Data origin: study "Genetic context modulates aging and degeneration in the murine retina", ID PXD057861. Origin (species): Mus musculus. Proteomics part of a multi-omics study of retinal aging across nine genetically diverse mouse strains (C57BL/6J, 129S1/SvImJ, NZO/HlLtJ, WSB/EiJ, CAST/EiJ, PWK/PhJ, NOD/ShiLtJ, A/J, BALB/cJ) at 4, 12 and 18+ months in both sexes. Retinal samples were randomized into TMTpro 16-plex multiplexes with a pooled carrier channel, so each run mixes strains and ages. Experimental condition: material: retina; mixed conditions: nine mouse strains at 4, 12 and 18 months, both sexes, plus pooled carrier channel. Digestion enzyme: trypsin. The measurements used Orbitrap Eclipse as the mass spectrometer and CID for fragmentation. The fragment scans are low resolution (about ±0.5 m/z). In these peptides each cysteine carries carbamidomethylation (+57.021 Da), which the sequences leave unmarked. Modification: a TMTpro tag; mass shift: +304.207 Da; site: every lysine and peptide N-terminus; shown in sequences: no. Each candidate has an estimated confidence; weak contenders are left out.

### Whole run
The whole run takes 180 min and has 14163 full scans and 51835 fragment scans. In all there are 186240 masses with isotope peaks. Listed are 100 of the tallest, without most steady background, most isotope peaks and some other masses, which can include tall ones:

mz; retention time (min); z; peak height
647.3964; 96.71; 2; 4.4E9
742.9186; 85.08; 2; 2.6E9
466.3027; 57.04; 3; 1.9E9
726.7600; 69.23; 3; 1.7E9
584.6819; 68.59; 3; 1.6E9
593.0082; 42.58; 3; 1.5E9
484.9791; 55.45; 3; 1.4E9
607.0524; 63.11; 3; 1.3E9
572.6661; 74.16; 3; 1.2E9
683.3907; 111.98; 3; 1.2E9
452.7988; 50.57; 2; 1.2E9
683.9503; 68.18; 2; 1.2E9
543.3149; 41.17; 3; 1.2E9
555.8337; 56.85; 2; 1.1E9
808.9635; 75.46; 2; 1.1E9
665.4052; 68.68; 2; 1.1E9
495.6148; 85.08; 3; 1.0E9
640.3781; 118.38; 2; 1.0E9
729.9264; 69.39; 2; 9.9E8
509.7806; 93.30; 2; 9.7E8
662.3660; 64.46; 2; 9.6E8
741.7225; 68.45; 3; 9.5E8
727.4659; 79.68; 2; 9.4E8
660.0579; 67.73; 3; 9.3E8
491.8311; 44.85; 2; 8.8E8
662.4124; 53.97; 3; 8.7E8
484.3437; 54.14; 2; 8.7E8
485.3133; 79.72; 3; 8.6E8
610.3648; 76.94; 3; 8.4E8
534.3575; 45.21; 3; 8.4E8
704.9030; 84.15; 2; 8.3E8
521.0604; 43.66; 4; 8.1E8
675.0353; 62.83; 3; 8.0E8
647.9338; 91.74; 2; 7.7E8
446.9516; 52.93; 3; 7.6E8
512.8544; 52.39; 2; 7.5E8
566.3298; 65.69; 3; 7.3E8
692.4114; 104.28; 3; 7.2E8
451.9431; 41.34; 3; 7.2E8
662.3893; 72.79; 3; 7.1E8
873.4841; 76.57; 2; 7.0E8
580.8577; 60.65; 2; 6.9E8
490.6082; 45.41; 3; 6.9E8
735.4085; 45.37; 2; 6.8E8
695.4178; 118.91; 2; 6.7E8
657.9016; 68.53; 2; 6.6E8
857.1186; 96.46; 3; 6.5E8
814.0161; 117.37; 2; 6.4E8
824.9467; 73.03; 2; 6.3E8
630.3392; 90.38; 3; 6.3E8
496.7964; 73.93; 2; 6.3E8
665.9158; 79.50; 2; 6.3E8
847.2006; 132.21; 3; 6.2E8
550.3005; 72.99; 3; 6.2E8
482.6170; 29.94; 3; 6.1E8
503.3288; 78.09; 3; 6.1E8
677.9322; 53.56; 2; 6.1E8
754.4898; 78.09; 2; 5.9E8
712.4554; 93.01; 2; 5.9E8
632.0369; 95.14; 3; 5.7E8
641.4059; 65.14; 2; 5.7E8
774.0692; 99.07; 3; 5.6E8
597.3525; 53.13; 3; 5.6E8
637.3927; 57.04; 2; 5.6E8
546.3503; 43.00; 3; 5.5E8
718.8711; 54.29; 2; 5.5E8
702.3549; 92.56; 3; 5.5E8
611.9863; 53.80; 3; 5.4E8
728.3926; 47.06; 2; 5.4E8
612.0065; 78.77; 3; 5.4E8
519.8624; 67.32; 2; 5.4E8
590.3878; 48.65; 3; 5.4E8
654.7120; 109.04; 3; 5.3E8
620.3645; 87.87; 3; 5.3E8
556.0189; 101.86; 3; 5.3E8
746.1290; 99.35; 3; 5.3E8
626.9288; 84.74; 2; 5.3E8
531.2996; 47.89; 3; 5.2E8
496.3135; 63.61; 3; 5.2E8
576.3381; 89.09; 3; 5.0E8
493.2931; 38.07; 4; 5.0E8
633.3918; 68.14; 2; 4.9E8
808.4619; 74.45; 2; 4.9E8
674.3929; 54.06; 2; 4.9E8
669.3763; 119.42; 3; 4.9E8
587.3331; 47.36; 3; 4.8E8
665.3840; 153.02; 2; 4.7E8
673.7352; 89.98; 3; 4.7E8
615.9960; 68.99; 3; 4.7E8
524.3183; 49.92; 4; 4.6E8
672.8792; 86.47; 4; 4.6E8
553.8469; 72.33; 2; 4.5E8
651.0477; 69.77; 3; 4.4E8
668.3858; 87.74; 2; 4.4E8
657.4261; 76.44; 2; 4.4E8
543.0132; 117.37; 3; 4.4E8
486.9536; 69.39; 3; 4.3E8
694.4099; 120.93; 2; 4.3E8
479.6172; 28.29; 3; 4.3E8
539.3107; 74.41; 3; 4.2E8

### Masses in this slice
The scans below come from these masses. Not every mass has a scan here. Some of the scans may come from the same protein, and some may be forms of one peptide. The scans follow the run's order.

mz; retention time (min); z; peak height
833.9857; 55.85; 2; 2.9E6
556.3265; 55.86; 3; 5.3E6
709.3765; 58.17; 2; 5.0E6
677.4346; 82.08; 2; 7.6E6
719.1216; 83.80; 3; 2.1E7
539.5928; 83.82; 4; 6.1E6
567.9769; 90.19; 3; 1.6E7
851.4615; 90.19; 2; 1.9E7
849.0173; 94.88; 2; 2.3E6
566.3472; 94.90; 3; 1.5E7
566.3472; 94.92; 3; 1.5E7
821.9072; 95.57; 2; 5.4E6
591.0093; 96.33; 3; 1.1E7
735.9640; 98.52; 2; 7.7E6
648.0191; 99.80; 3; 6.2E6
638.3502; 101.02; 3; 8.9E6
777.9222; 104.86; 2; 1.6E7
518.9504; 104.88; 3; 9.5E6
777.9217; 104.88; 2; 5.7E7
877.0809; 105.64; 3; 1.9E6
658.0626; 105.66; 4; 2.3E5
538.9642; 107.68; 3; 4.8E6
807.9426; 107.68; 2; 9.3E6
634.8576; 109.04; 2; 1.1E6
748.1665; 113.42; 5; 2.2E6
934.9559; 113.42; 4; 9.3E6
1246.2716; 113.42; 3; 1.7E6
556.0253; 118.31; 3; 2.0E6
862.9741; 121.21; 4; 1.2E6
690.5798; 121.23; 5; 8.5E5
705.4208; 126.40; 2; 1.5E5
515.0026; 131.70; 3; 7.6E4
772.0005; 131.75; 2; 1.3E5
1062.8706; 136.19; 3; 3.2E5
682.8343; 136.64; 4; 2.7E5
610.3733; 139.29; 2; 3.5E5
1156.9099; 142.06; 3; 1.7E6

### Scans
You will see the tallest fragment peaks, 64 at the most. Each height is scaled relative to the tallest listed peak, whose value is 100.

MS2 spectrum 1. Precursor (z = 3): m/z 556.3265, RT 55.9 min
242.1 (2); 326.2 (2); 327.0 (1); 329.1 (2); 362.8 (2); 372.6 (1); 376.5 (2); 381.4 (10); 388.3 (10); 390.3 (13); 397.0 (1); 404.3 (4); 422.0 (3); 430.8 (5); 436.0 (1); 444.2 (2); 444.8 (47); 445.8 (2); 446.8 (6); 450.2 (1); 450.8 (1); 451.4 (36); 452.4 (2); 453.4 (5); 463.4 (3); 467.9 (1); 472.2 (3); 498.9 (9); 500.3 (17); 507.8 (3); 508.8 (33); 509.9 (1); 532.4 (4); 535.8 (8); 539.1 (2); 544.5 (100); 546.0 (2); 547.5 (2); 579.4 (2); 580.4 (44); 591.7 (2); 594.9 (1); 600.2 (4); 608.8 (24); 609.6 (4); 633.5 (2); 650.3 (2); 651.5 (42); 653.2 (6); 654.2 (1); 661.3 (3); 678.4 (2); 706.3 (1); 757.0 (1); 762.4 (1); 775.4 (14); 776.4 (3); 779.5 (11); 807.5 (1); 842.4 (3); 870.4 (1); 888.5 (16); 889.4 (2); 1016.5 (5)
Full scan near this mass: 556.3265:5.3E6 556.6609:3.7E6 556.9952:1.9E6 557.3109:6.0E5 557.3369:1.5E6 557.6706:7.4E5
Proposed sequence: VQENLQAEK (99%)
From: Rod cGMP-specific 3',5'-cyclic phosphodiesterase subunit alpha (Pde6a, P27664)
Assignments: 451.4 [y1], 580.4 [y2], 651.5 [y3], 326.2 [y3++], 779.5 [y4], 390.3 [y4++], 446.8 [y5++], 404.3 [b1], 532.4 [b2], 661.3 [b3], 775.4 [b4], 388.3 [b4++], 888.5 [b5], 444.8 [b5++], 508.8 [b6++], 544.5 [b7++], 608.8 [b8++], 381.4 [y4-H2O++], 535.8 [b7-H2O++ or b7-NH3++], 452.4 [y1 13C], 776.4 [b4 13C], 889.4 [b5 13C]

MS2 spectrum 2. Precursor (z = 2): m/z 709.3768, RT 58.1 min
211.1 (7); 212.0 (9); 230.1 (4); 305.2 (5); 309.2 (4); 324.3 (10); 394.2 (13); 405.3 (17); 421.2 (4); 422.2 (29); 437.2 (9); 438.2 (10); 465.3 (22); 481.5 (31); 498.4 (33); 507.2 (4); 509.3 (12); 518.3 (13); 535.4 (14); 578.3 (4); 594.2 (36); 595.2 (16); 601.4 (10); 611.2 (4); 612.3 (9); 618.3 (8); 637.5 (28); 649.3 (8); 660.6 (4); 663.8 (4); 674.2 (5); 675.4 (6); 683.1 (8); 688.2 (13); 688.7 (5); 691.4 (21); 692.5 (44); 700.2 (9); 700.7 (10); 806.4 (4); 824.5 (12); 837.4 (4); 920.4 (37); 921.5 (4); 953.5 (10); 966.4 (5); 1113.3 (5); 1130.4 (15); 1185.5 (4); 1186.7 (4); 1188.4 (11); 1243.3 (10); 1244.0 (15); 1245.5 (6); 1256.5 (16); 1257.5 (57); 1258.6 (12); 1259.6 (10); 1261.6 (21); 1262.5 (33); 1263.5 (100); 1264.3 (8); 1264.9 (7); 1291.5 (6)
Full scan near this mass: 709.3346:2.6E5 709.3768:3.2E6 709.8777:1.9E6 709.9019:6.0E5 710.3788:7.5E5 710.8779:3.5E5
Proposed sequence: CEDPNPLIR (99%)
From: AP-1 complex subunit beta-1 (Ap1b1, O35643) (or a close relative)
Assignments: 498.4 [y4], 612.3 [y5], 824.5 [y7], 953.5 [y8], 465.3 [b1], 594.2 [b2], 920.4 [b5], 1130.4 [b7], 437.2 [a1], 691.4 [b3-H2O or y6-H2O], 700.7 [p-H2O++], 595.2 [b2 13C], 921.5 [b5 13C]

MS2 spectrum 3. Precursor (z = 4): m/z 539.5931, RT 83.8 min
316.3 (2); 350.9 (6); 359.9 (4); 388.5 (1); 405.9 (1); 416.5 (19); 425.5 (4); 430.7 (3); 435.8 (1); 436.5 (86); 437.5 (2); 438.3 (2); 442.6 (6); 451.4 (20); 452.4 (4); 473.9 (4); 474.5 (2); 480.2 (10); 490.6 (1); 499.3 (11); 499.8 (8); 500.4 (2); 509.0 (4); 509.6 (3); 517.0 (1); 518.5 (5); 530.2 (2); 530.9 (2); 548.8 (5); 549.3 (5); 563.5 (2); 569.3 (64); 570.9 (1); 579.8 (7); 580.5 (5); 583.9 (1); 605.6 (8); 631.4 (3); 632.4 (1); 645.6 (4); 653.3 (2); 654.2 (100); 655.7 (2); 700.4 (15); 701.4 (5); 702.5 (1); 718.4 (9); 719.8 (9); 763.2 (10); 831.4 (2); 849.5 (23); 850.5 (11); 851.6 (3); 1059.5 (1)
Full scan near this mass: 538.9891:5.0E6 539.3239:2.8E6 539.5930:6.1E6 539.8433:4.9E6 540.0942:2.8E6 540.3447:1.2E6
Proposed sequence: NVLSMPIVNKK (99%)
From: Rod cGMP-specific 3',5'-cyclic phosphodiesterase subunit alpha (Pde6a, P27664) (or a close relative)
Assignments: 451.4 [y1], 499.3 [y3++], 605.6 [y5++], 654.2 [y6++], 436.5 [y6+++], 719.8 [y7++], 480.2 [y7+++], 763.2 [y8++], 518.5 [b2], 631.4 [b3], 718.4 [b4], 849.5 [b5], 425.5 [b5++], 473.9 [b6++], 700.4 [b4-H2O], 416.5 [b5-H2O++], 452.4 [y1 13C], 632.4 [b3 13C], 850.5 [b5 13C]

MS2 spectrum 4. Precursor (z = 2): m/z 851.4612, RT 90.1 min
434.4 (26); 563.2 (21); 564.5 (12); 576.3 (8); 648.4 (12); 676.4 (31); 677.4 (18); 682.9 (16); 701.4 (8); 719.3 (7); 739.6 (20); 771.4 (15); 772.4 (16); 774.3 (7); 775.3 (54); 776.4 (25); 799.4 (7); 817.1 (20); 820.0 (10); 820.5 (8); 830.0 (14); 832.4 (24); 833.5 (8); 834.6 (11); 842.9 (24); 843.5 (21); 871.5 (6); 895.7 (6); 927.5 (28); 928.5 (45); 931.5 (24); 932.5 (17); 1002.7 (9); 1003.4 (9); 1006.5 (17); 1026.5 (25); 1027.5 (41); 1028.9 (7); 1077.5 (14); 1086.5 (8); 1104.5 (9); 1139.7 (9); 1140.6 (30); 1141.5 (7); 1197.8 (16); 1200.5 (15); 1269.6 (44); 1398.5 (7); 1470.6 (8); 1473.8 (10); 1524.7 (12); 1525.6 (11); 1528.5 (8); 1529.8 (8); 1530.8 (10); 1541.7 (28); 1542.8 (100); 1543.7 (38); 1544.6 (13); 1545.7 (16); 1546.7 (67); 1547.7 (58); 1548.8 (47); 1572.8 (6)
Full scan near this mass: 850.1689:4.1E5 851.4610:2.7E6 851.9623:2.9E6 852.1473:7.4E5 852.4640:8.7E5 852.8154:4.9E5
Proposed sequence: EEIVGVATFYNR (99%)
From: Rod cGMP-specific 3',5'-cyclic phosphodiesterase subunit alpha (Pde6a, P27664) (or a close relative)
Assignments: 771.4 [y6], 927.5 [y8], 1026.5 [y9], 1139.7 [y10], 563.2 [b2], 676.4 [b3], 775.3 [b4], 832.4 [b5], 931.5 [b6], 1002.7 [b7], 1086.5 [b8-NH3], 648.4 [a3], 677.4 [b3 13C], 776.4 [b4 13C], 833.5 [b5 13C], 932.5 [b6 13C]

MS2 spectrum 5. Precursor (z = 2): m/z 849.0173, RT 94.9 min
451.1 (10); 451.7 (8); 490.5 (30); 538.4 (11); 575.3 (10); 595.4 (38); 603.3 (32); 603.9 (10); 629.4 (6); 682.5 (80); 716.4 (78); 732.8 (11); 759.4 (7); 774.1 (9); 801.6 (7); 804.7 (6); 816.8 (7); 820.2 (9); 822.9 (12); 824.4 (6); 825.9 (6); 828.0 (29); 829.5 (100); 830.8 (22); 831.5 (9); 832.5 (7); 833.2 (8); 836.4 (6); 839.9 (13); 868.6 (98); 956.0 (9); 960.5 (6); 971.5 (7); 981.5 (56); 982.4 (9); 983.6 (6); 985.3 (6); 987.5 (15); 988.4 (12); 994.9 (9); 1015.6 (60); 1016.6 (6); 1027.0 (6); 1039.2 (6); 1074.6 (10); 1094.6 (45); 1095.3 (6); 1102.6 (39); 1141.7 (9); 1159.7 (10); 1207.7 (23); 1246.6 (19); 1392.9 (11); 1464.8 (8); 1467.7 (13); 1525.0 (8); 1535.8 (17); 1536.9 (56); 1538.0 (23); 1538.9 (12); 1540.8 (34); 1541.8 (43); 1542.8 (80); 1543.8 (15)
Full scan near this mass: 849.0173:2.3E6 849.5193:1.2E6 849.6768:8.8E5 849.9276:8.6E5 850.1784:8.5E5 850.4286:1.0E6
Proposed sequence: GQILLWSGSK (99%)
From: Rod cGMP-specific 3',5'-cyclic phosphodiesterase subunit alpha (Pde6a, P27664)
Assignments: 538.4 [y2], 595.4 [y3], 682.5 [y4], 868.6 [y5], 981.5 [y6], 1094.6 [y7], 1207.7 [y8], 490.5 [b2], 603.3 [b3], 716.4 [b4], 829.5 [b5], 1015.6 [b6], 1102.6 [b7], 1159.7 [b8], 1246.6 [b9], 1141.7 [b8-H2O], 575.3 [a3], 801.6 [a5], 1074.6 [a7], 839.9 [p-H2O++], 982.4 [y6 13C], 1016.6 [b6 13C]

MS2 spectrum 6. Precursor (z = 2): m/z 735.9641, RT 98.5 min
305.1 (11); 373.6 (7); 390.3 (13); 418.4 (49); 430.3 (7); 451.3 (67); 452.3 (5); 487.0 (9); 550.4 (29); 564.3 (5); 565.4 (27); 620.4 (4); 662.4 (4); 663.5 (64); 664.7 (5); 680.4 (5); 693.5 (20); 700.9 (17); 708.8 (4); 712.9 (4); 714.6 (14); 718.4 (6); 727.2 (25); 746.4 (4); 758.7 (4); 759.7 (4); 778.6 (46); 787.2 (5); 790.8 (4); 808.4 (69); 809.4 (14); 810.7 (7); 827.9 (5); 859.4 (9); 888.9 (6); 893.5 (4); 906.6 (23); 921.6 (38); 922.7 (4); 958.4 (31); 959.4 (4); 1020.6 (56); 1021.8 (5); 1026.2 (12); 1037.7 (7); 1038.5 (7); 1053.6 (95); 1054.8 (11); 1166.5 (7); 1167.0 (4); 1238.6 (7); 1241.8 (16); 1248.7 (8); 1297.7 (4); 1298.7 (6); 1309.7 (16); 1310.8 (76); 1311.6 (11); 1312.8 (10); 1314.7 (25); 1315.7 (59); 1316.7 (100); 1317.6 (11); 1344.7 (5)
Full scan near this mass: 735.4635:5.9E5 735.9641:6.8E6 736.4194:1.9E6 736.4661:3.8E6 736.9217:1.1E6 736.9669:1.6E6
Proposed sequence: IFQDIVK (99%)
From: Rod cGMP-specific 3',5'-cyclic phosphodiesterase subunit alpha (Pde6a, P27664)
Assignments: 451.3 [y1], 550.4 [y2], 663.5 [y3], 778.6 [y4], 906.6 [y5], 1053.6 [y6], 418.4 [b1], 565.4 [b2], 693.5 [b3], 808.4 [b4], 921.6 [b5], 1020.6 [b6], 390.3 [a1], 893.5 [a5], 727.2 [p-H2O++], 452.3 [y1 13C], 809.4 [b4 13C], 922.7 [b5 13C], 1021.8 [b6 13C]

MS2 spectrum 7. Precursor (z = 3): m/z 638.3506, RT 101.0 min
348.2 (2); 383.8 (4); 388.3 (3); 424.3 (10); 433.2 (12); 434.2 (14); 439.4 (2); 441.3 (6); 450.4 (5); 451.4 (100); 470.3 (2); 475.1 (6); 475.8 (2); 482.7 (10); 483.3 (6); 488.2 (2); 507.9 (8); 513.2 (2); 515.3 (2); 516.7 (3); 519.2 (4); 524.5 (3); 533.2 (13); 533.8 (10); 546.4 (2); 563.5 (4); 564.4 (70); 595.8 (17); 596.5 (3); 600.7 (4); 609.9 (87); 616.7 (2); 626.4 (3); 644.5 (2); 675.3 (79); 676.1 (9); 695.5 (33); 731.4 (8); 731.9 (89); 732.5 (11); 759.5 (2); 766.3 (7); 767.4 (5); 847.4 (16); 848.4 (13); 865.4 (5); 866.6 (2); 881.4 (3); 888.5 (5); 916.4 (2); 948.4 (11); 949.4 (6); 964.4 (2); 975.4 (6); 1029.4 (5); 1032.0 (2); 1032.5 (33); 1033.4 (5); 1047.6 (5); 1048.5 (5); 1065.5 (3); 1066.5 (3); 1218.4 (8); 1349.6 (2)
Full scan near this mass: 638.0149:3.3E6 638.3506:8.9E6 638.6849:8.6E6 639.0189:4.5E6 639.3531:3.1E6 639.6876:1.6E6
Proposed sequence: EPLDESGWMIK (99%)
From: Rod cGMP-specific 3',5'-cyclic phosphodiesterase subunit alpha (Pde6a, P27664)
Assignments: 451.4 [y1], 564.4 [y2], 695.5 [y3], 348.2 [y3++], 881.4 [y4], 441.3 [y4++], 434.2 [b1], 644.5 [b3], 759.5 [b4], 888.5 [b5], 975.4 [b6], 488.2 [b6++], 1032.5 [b7], 609.9 [b8++], 1349.6 [b9], 675.3 [b9++], 731.9 [b10++], 433.2 [y1-H2O], 546.4 [y2-H2O], 731.4 [a4 or y10-H2O++], 1033.4 [b7 13C]

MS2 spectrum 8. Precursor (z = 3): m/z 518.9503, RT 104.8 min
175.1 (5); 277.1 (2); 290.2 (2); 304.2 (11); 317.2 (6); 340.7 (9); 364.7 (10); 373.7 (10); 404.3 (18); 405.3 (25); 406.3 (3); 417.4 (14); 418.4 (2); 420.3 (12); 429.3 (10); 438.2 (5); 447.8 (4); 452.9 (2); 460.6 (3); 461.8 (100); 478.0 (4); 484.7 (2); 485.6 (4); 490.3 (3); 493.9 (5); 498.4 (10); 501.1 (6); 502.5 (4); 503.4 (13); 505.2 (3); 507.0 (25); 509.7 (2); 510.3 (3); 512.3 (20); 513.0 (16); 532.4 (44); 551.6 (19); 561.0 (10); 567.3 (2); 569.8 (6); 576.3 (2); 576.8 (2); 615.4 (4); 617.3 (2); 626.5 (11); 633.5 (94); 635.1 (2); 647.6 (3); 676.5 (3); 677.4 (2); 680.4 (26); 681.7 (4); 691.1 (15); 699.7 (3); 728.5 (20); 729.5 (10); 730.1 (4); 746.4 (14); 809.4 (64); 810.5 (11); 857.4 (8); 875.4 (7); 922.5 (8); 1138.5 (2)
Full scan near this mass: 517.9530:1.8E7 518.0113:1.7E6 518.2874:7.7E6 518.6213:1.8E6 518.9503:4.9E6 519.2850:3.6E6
Proposed sequence: VFEELTDIER (99%)
From: Rod cGMP-specific 3',5'-cyclic phosphodiesterase subunit alpha (Pde6a, P27664) (or a close relative)
Assignments: 175.1 [y1], 304.2 [y2], 417.4 [y3], 532.4 [y4], 633.5 [y5], 317.2 [y5++], 746.4 [y6], 373.7 [y6++], 875.4 [y7], 438.2 [y7++], 576.3 [y9++], 404.3 [b1], 551.6 [b2], 680.4 [b3], 340.7 [b3++], 809.4 [b4], 405.3 [b4++], 922.5 [b5], 461.8 [b5++], 512.3 [b6++], 1138.5 [b7], 569.8 [b7++], 626.5 [b8++], 691.1 [b9++], 364.7 [y6-H2O++], 429.3 [y7-H2O++], 452.9 [b5-H2O++], 561.0 [b7-H2O++], 418.4 [y3 13C], 810.5 [b4 13C]

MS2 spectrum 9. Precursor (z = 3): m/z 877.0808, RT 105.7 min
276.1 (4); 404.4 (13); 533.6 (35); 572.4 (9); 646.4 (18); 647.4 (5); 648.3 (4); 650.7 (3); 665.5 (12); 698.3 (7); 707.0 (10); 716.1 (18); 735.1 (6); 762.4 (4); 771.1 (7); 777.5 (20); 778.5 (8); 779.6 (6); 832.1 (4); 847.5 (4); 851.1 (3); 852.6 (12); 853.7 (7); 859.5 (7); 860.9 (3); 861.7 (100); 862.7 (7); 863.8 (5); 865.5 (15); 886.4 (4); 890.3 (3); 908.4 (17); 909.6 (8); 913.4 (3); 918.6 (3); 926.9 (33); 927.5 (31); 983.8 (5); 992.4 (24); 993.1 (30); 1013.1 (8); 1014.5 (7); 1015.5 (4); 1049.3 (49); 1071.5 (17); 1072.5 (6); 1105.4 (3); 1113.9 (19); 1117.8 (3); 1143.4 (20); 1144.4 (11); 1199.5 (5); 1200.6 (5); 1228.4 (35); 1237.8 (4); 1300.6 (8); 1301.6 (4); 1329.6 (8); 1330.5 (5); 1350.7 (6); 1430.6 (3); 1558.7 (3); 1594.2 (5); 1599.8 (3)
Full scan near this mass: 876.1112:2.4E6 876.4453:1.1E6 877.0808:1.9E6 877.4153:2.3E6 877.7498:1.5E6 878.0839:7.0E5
Proposed sequence: TYESTQEWTQYMMLEQTR (99%)
From: Rod cGMP-specific 3',5'-cyclic phosphodiesterase subunit alpha (Pde6a, P27664)
Assignments: 276.1 [y2], 404.4 [y3], 646.4 [y5], 777.5 [y6], 908.4 [y7], 1071.5 [y8], 1199.5 [y9], 1300.6 [y10], 698.3 [b3], 886.4 [b5], 1014.5 [b6], 572.4 [b7++], 1329.6 [b8], 665.5 [b8++], 1430.6 [b9], 716.1 [b9++], 1558.7 [b10], 861.7 [b11++], 926.9 [b12++], 992.4 [b13++], 1049.3 [b14++], 1113.9 [b15++], 1228.4 [b17++], 890.3 [y7-H2O], 707.0 [b9-H2O++], 852.6 [b11-H2O++], 647.4 [y5 13C], 778.5 [y6 13C], 909.6 [y7 13C], 1015.5 [b6 13C], 1072.5 [y8 13C], 1200.6 [y9 13C], 1330.5 [b8 13C]

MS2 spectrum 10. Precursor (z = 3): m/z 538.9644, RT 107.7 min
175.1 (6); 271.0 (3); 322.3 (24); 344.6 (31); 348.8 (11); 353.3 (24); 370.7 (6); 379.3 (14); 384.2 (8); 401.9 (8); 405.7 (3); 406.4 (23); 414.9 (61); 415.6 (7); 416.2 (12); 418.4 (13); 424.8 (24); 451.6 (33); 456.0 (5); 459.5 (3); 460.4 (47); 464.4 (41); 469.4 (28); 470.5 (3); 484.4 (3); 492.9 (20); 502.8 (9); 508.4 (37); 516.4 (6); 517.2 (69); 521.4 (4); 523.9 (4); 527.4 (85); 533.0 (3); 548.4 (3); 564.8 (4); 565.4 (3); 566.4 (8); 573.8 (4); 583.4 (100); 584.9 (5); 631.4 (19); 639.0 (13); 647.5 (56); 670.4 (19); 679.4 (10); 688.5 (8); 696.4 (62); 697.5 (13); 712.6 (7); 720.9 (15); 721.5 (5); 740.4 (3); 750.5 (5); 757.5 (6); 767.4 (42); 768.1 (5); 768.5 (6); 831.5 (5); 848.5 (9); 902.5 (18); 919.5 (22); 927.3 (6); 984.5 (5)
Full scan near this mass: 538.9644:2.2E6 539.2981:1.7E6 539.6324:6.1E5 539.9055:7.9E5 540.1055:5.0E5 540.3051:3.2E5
Proposed sequence: LVNGCALNFFR (99%)
From: NADH dehydrogenase [ubiquinone] 1 alpha subcomplex subunit 8 (Ndufa8, Q9DCJ5)
Assignments: 175.1 [y1], 322.3 [y2], 469.4 [y3], 583.4 [y4], 696.4 [y5], 348.8 [y5++], 767.4 [y6], 384.2 [y6++], 927.3 [y7], 464.4 [y7++], 984.5 [y8], 492.9 [y8++], 418.4 [b1], 631.4 [b3], 688.5 [b4], 848.5 [b5], 424.8 [b5++], 919.5 [b6], 460.4 [b6++], 517.2 [b7++], 573.8 [b8++], 647.5 [b9++], 720.9 [b10++], 679.4 [y5-NH3], 750.5 [y6-NH3], 670.4 [b4-H2O], 902.5 [b6-NH3], 564.8 [b8-H2O++], 470.5 [y3 13C], 697.5 [y5 13C]

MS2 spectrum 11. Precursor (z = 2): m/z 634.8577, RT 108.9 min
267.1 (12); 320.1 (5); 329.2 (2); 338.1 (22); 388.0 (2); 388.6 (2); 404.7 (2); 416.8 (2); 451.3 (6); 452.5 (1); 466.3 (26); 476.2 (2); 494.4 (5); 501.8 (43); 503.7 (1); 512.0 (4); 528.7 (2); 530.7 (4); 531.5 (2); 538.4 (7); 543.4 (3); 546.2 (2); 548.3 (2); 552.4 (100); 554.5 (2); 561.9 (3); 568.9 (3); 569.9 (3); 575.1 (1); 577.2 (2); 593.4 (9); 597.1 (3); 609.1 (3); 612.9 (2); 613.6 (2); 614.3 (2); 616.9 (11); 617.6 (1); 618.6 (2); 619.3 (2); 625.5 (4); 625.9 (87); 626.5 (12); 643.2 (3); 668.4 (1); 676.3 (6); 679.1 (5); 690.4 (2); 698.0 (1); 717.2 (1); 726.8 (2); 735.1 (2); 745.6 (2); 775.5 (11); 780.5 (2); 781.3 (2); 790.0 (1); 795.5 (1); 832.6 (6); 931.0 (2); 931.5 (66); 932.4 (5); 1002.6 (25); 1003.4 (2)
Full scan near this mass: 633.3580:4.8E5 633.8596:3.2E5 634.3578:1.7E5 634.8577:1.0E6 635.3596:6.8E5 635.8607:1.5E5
Against scan 4, the neutral mass is about 433.21 Da lighter. The peaks in common include that scan's b3, b4, b5, b6 and b7. Moved by the same mass: scan 4's y6 to 338.1 (y3 here), y8 to 494.4 (y5 here), y9 to 593.4 (y6 here).
Proposed sequence: EEIVGVATF (99%)
From: Rod cGMP-specific 3',5'-cyclic phosphodiesterase subunit alpha (Pde6a, P27664) (or a close relative)
Assignments: 267.1 [y2], 338.1 [y3], 494.4 [y5], 593.4 [y6], 676.3 [b3], 775.5 [b4], 832.6 [b5], 931.5 [b6], 1002.6 [b7], 320.1 [y3-H2O], 625.9 [p-H2O++], 932.4 [b6 13C], 1003.4 [b7 13C]

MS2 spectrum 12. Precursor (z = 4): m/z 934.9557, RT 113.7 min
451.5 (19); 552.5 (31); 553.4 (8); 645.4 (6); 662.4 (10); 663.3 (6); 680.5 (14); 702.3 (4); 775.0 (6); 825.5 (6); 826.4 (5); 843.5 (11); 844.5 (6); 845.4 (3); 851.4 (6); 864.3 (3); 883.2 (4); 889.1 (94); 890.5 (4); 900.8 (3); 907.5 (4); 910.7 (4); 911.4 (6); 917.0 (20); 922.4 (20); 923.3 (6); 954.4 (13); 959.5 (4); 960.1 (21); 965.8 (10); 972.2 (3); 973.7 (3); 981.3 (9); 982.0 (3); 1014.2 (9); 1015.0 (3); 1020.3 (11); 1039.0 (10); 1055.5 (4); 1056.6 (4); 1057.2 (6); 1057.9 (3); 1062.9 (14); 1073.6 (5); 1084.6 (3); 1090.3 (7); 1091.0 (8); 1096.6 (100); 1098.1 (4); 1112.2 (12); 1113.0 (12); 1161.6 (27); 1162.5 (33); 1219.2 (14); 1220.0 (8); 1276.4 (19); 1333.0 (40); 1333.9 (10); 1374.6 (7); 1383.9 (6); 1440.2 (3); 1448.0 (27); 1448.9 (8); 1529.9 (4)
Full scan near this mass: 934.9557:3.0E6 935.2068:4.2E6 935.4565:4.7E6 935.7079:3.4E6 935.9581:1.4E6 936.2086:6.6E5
Proposed sequence: IANVPNTEEDEHFCDFVDNLTEYQTK (99%)
From: Rod cGMP-specific 3',5'-cyclic phosphodiesterase subunit alpha (Pde6a, P27664)
Assignments: 451.5 [y1], 552.5 [y2], 680.5 [y3], 843.5 [y4], 1073.6 [y6], 889.1 [y12++], 702.3 [b4], 981.3 [b14++], 1112.2 [b16++], 1161.6 [b17++], 1219.2 [b18++], 1276.4 [b19++], 1333.0 [b20++], 1448.0 [b22++], 662.4 [y3-H2O], 825.5 [y4-H2O], 1056.6 [y6-NH3], 960.1 [y13-H2O++], 553.4 [y2 13C], 844.5 [y4 13C]

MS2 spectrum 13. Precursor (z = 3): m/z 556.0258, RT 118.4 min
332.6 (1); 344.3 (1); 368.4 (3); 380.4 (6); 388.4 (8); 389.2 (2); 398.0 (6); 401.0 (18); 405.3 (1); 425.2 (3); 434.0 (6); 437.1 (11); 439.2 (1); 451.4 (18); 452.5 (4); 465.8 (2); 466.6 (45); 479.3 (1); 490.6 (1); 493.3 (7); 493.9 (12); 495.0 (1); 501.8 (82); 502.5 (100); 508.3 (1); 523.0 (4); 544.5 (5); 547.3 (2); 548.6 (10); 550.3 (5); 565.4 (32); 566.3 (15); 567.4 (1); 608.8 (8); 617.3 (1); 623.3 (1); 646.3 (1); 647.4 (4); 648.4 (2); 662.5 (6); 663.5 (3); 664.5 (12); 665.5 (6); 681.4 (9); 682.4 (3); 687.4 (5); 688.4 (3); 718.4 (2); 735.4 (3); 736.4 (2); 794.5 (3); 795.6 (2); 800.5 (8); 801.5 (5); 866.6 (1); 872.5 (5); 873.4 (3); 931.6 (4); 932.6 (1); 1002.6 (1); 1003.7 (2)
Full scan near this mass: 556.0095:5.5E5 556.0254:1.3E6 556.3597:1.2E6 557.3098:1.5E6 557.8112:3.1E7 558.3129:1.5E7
Proposed sequence: VVAIIMAVNK (99%)
From: Rod cGMP-specific 3',5'-cyclic phosphodiesterase subunit alpha (Pde6a, P27664)
Assignments: 451.4 [y1], 565.4 [y2], 664.5 [y3], 735.4 [y4], 434.0 [y5++], 687.4 [b4], 800.5 [b5], 401.0 [b5++], 931.6 [b6], 466.6 [b6++], 501.8 [b7++], 647.4 [y3-NH3], 452.5 [y1 13C], 566.3 [y2 13C], 648.4 [y3-NH3 13C], 665.5 [y3 13C], 688.4 [b4 13C], 801.5 [b5 13C], 932.6 [b6 13C]

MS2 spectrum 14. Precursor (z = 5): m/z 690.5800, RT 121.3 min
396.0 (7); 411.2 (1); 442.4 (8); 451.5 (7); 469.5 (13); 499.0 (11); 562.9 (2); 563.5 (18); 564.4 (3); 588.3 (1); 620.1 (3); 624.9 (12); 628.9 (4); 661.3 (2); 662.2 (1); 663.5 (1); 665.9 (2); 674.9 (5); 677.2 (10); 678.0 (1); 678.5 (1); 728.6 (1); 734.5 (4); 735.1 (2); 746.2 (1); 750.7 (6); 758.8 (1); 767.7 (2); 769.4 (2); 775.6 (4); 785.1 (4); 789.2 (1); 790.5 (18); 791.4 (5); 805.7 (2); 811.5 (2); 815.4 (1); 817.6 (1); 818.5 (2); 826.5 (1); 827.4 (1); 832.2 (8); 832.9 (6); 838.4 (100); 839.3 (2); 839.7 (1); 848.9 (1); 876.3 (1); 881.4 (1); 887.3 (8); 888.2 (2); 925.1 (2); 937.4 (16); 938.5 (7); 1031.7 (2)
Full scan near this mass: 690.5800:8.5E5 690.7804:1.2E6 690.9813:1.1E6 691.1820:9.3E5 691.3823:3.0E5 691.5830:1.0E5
Proposed sequence: DVSALFPDVVNCMQTDNLELKK (99%)
From: AP-1 complex subunit beta-1 (Ap1b1, O35643)
Assignments: 451.5 [y1], 442.4 [y2++], 499.0 [y3++], 563.5 [y4++], 620.1 [y5++], 785.1 [y8++], 838.4 [y16+++], 887.3 [y17+++], 790.5 [b5], 937.4 [b6], 469.5 [b6++], 624.9 [b9++], 811.5 [b12++], 832.2 [y16-H2O+++], 677.2 [b4 or y6++], 791.4 [b5 13C], 938.5 [b6 13C]

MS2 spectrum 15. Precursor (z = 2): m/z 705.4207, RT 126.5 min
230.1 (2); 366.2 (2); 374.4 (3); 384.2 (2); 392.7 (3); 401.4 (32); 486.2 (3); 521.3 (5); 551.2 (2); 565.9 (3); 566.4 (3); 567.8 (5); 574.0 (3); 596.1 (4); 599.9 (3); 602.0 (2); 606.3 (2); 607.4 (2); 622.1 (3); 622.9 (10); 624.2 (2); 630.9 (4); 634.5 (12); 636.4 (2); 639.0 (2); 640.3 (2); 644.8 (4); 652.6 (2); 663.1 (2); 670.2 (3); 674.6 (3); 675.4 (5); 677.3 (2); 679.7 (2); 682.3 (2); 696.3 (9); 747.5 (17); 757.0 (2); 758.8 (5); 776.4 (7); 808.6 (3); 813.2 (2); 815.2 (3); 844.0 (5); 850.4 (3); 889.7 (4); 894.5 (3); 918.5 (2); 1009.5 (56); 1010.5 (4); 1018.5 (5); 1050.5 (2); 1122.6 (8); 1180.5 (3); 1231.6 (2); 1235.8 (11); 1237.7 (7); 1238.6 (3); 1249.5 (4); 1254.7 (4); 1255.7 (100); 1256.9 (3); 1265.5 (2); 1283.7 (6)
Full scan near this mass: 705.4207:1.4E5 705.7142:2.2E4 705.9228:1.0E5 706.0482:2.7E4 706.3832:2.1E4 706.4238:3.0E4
Proposed sequence: SEIIFDLLR (99%)
From: Rod cGMP-specific 3',5'-cyclic phosphodiesterase subunit alpha (Pde6a, P27664)
Assignments: 401.4 [y3], 776.4 [y6], 1018.5 [y8], 521.3 [b2], 634.5 [b3], 747.5 [b4], 894.5 [b5], 1009.5 [b6], 1122.6 [b7], 1235.8 [b8], 384.2 [y3-NH3], 606.3 [a3], 696.3 [p-H2O++], 1010.5 [b6 13C]

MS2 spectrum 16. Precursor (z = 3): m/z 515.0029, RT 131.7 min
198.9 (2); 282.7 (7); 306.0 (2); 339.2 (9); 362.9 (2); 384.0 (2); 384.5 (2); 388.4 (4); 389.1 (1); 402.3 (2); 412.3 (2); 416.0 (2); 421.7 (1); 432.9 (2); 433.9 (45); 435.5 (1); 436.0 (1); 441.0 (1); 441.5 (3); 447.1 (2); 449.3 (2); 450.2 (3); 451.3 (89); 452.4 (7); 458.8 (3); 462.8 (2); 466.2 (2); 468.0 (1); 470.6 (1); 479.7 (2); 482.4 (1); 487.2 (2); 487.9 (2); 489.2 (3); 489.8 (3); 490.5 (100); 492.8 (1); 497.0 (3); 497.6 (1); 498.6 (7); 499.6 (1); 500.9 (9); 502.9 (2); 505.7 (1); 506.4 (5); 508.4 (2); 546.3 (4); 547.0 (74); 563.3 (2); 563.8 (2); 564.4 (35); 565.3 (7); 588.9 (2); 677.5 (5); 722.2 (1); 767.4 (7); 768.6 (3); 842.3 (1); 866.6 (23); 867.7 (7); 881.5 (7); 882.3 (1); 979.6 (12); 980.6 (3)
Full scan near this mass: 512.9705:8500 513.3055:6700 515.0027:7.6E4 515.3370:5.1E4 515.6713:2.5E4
Proposed sequence: LWYVLLK (98%)
From: Large ribosomal subunit protein uL29m (Mrpl47, Q8K2Y7)
Assignments: 451.3 [y1], 564.4 [y2], 282.7 [y2++], 677.5 [y3], 339.2 [y3++], 767.4 [b3], 866.6 [b4], 433.9 [b4++], 979.6 [b5], 490.5 [b5++], 547.0 [b6++], 452.4 [y1 13C], 565.3 [y2 13C], 768.6 [b3 13C], 867.7 [b4 13C], 980.6 [b5 13C]

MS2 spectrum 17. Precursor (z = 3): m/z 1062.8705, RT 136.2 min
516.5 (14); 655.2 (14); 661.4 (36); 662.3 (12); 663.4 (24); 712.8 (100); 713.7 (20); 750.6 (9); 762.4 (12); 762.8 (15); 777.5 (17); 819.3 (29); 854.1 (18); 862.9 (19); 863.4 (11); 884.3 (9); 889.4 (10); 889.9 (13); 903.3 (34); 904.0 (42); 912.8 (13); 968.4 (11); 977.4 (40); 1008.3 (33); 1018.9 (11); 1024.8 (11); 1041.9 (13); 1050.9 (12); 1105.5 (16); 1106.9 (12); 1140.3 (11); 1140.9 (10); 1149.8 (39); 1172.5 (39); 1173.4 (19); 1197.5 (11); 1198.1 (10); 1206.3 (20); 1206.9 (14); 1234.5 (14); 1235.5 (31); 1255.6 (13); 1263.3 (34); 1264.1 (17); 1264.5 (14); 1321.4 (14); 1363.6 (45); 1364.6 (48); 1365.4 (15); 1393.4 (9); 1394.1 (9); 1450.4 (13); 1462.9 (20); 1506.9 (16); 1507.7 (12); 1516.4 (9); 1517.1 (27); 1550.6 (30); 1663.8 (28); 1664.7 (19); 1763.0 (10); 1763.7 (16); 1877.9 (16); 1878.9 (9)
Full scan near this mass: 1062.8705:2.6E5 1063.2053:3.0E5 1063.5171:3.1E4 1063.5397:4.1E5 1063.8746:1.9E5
Proposed sequence: AAVDFSNYHDVNSVEESEIIFDLLR (99%)
From: Rod cGMP-specific 3',5'-cyclic phosphodiesterase subunit alpha (Pde6a, P27664)
Assignments: 663.4 [y5], 889.4 [y7], 1105.5 [y9], 1234.5 [y10], 1363.6 [y11], 1663.8 [y14], 1763.0 [y15], 1877.9 [y16], 1008.3 [y17++], 1321.4 [y22++], 661.4 [b4], 1172.5 [b8], 655.2 [b9++], 712.8 [b10++], 762.8 [b11++], 819.3 [b12++], 862.9 [b13++], 912.8 [b14++], 977.4 [b15++], 1041.9 [b16++], 1149.8 [b18++], 1206.3 [b19++], 1394.1 [b22++], 1450.4 [b23++], 1506.9 [b24++], 903.3 [b14-H2O++], 968.4 [b15-NH3++ or b15-H2O++], 1197.5 [b19-NH3++ or b19-H2O++], 662.3 [b4 13C], 1173.4 [b8 13C], 1364.6 [y11 13C], 1664.7 [y14 13C], 1878.9 [y16 13C]

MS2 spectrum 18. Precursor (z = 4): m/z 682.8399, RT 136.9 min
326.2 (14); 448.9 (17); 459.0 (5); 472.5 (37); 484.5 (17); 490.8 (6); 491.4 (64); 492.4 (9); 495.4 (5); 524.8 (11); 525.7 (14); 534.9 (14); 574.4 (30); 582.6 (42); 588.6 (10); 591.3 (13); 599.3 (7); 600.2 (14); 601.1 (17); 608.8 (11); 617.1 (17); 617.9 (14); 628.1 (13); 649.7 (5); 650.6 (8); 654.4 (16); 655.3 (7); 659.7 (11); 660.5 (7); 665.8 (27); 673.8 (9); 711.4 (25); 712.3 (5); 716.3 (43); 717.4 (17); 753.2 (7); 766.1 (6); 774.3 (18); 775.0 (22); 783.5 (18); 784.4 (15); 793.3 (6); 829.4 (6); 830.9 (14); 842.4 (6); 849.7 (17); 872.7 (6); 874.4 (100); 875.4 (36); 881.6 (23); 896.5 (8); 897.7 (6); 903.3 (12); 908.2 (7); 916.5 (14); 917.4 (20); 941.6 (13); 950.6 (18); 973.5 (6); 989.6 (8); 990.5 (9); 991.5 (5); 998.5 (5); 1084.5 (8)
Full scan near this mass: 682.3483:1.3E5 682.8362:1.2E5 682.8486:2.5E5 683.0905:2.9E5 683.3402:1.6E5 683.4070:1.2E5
Proposed sequence: YESVIATLCENLDSLDEPEAR (99%)
From: AP-1 complex subunit beta-1 (Ap1b1, O35643)
Assignments: 472.5 [y4], 716.3 [y6], 829.4 [y7], 916.5 [y8], 459.0 [y8++], 774.3 [y13++], 830.9 [y14++], 881.6 [y15++], 917.4 [y16++], 973.5 [y17++], 783.5 [b4], 896.5 [b5], 849.7 [b12++], 950.6 [b14++], 941.6 [b14-H2O++], 717.4 [y6 13C]

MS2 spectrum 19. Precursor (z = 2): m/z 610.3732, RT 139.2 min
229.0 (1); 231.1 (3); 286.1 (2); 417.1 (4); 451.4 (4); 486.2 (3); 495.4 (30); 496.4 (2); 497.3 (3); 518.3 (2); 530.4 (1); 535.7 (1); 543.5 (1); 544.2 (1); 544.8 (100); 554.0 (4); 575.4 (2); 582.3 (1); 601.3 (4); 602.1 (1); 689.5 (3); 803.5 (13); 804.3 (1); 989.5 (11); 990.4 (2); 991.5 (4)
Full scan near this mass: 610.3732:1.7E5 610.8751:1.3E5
Proposed sequence: LTNGIWVL (80%)
From: AP-1 complex subunit beta-1 (Ap1b1, O35643), if the peptide is right
Assignments: 231.1 [y2], 417.1 [y3], 803.5 [b5], 989.5 [b6], 601.3 [p-H2O++], 804.3 [b5 13C], 990.4 [b6 13C]

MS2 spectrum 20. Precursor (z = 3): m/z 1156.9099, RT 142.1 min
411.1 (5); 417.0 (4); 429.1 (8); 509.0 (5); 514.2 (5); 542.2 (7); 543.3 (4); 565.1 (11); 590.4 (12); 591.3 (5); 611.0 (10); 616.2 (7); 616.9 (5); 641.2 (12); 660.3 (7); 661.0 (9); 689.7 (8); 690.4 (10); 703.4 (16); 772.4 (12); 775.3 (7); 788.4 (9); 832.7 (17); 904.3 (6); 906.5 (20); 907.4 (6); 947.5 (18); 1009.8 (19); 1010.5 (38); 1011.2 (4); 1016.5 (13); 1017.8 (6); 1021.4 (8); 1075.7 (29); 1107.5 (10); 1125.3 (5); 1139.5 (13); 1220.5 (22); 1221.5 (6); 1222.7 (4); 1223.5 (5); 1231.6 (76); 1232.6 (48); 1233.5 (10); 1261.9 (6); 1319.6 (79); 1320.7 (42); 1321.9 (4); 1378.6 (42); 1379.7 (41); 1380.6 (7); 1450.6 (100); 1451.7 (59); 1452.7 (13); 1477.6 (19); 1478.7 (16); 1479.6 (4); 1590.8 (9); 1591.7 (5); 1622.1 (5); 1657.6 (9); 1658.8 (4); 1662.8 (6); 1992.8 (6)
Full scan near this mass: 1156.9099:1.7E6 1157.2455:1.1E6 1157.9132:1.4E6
Proposed sequence: DAVLEDCLVMPDSEIVFPLDMGVVGHVAH (99%)
From: Rod cGMP-specific 3',5'-cyclic phosphodiesterase subunit alpha (Pde6a, P27664)
Assignments: 775.3 [y8], 906.5 [y9], 1021.4 [y10], 1231.6 [y12], 616.2 [y12++], 1378.6 [y13], 689.7 [y13++], 1477.6 [y14], 1590.8 [y15], 904.3 [y17++], 641.2 [y18+++], 1010.5 [y19++], 1075.7 [y20++], 1125.3 [y21++], 788.4 [y22+++], 1261.9 [y23++], 590.4 [b3], 703.4 [b4], 947.5 [b6], 1107.5 [b7], 1220.5 [b8], 611.0 [b8++], 1319.6 [b9], 1450.6 [b10], 1662.8 [b12], 1622.1 [b27++], 1657.6 [b28++], 591.3 [b3 13C], 907.4 [y9 13C], 1221.5 [b8 13C], 1232.6 [y12 13C], 1320.7 [b9 13C], 1379.7 [y13 13C], 1451.7 [b10 13C], 1478.7 [y14 13C], 1591.7 [y15 13C]

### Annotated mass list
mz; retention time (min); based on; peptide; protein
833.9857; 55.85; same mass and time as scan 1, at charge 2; VQENLQAEK; Pde6a
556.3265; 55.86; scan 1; VQENLQAEK; Pde6a
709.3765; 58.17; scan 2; CEDPNPLIR; Ap1b1 (or a close relative)
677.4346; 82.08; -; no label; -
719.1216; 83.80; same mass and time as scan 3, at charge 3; NVLSMPIVNKK; Pde6a (or a close relative)
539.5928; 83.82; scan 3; NVLSMPIVNKK; Pde6a (or a close relative)
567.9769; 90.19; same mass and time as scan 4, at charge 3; EEIVGVATFYNR; Pde6a (or a close relative)
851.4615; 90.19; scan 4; EEIVGVATFYNR; Pde6a (or a close relative)
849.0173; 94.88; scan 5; GQILLWSGSK; Pde6a
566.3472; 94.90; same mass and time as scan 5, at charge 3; GQILLWSGSK; Pde6a
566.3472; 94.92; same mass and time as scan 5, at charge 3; GQILLWSGSK; Pde6a
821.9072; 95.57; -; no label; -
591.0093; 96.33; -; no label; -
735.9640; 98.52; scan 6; IFQDIVK; Pde6a
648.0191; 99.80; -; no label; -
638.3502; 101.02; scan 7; EPLDESGWMIK; Pde6a
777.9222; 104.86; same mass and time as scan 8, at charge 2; VFEELTDIER; Pde6a (or a close relative)
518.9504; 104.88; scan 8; VFEELTDIER; Pde6a (or a close relative)
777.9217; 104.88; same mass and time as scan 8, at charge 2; VFEELTDIER; Pde6a (or a close relative)
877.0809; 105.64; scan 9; TYESTQEWTQYMMLEQTR; Pde6a
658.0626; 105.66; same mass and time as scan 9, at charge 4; TYESTQEWTQYMMLEQTR; Pde6a
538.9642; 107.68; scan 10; LVNGCALNFFR; Ndufa8
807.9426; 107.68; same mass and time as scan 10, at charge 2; LVNGCALNFFR; Ndufa8
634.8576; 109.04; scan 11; EEIVGVATF; Pde6a (or a close relative)
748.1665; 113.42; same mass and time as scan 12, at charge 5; IANVPNTEEDEHFCDFVDNLTEYQTK; Pde6a
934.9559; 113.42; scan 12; IANVPNTEEDEHFCDFVDNLTEYQTK; Pde6a
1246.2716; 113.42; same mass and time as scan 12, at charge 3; IANVPNTEEDEHFCDFVDNLTEYQTK; Pde6a
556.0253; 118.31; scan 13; VVAIIMAVNK; Pde6a
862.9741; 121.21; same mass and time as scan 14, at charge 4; DVSALFPDVVNCMQTDNLELKK; Ap1b1
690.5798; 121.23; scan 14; DVSALFPDVVNCMQTDNLELKK; Ap1b1
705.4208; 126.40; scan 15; SEIIFDLLR; Pde6a
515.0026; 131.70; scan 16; LWYVLLK; Mrpl47
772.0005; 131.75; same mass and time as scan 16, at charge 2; LWYVLLK; Mrpl47
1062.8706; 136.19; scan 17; AAVDFSNYHDVNSVEESEIIFDLLR; Pde6a
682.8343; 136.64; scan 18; YESVIATLCENLDSLDEPEAR; Ap1b1
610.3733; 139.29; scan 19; LTNGIWVL (uncertain); Ap1b1, if the peptide is right
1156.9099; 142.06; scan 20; DAVLEDCLVMPDSEIVFPLDMGVVGHVAH; Pde6a

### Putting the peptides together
- Scans 1, 3, 4, 5, 6, 7, 8, 9, 11, 12, 13, 15, 17 and 20: 14 peptides of Rod cGMP-specific 3',5'-cyclic phosphodiesterase subunit alpha (Pde6a, P27664). These scans cover residues 42-66, 68-76, 118-146, 150-175, 188-197, 238-257, 373-406, 449-455 and 690-707 of its 859 residues. 4 of the peptides could also come from a close relative.
- Scans 2, 14 and 18: 3 peptides of AP-1 complex subunit beta-1 (Ap1b1, O35643). These scans cover residues 46-67, 95-103 and 425-445 of its 943 residues. 1 of the peptides could also come from a close relative. Scan 19 may belong here too.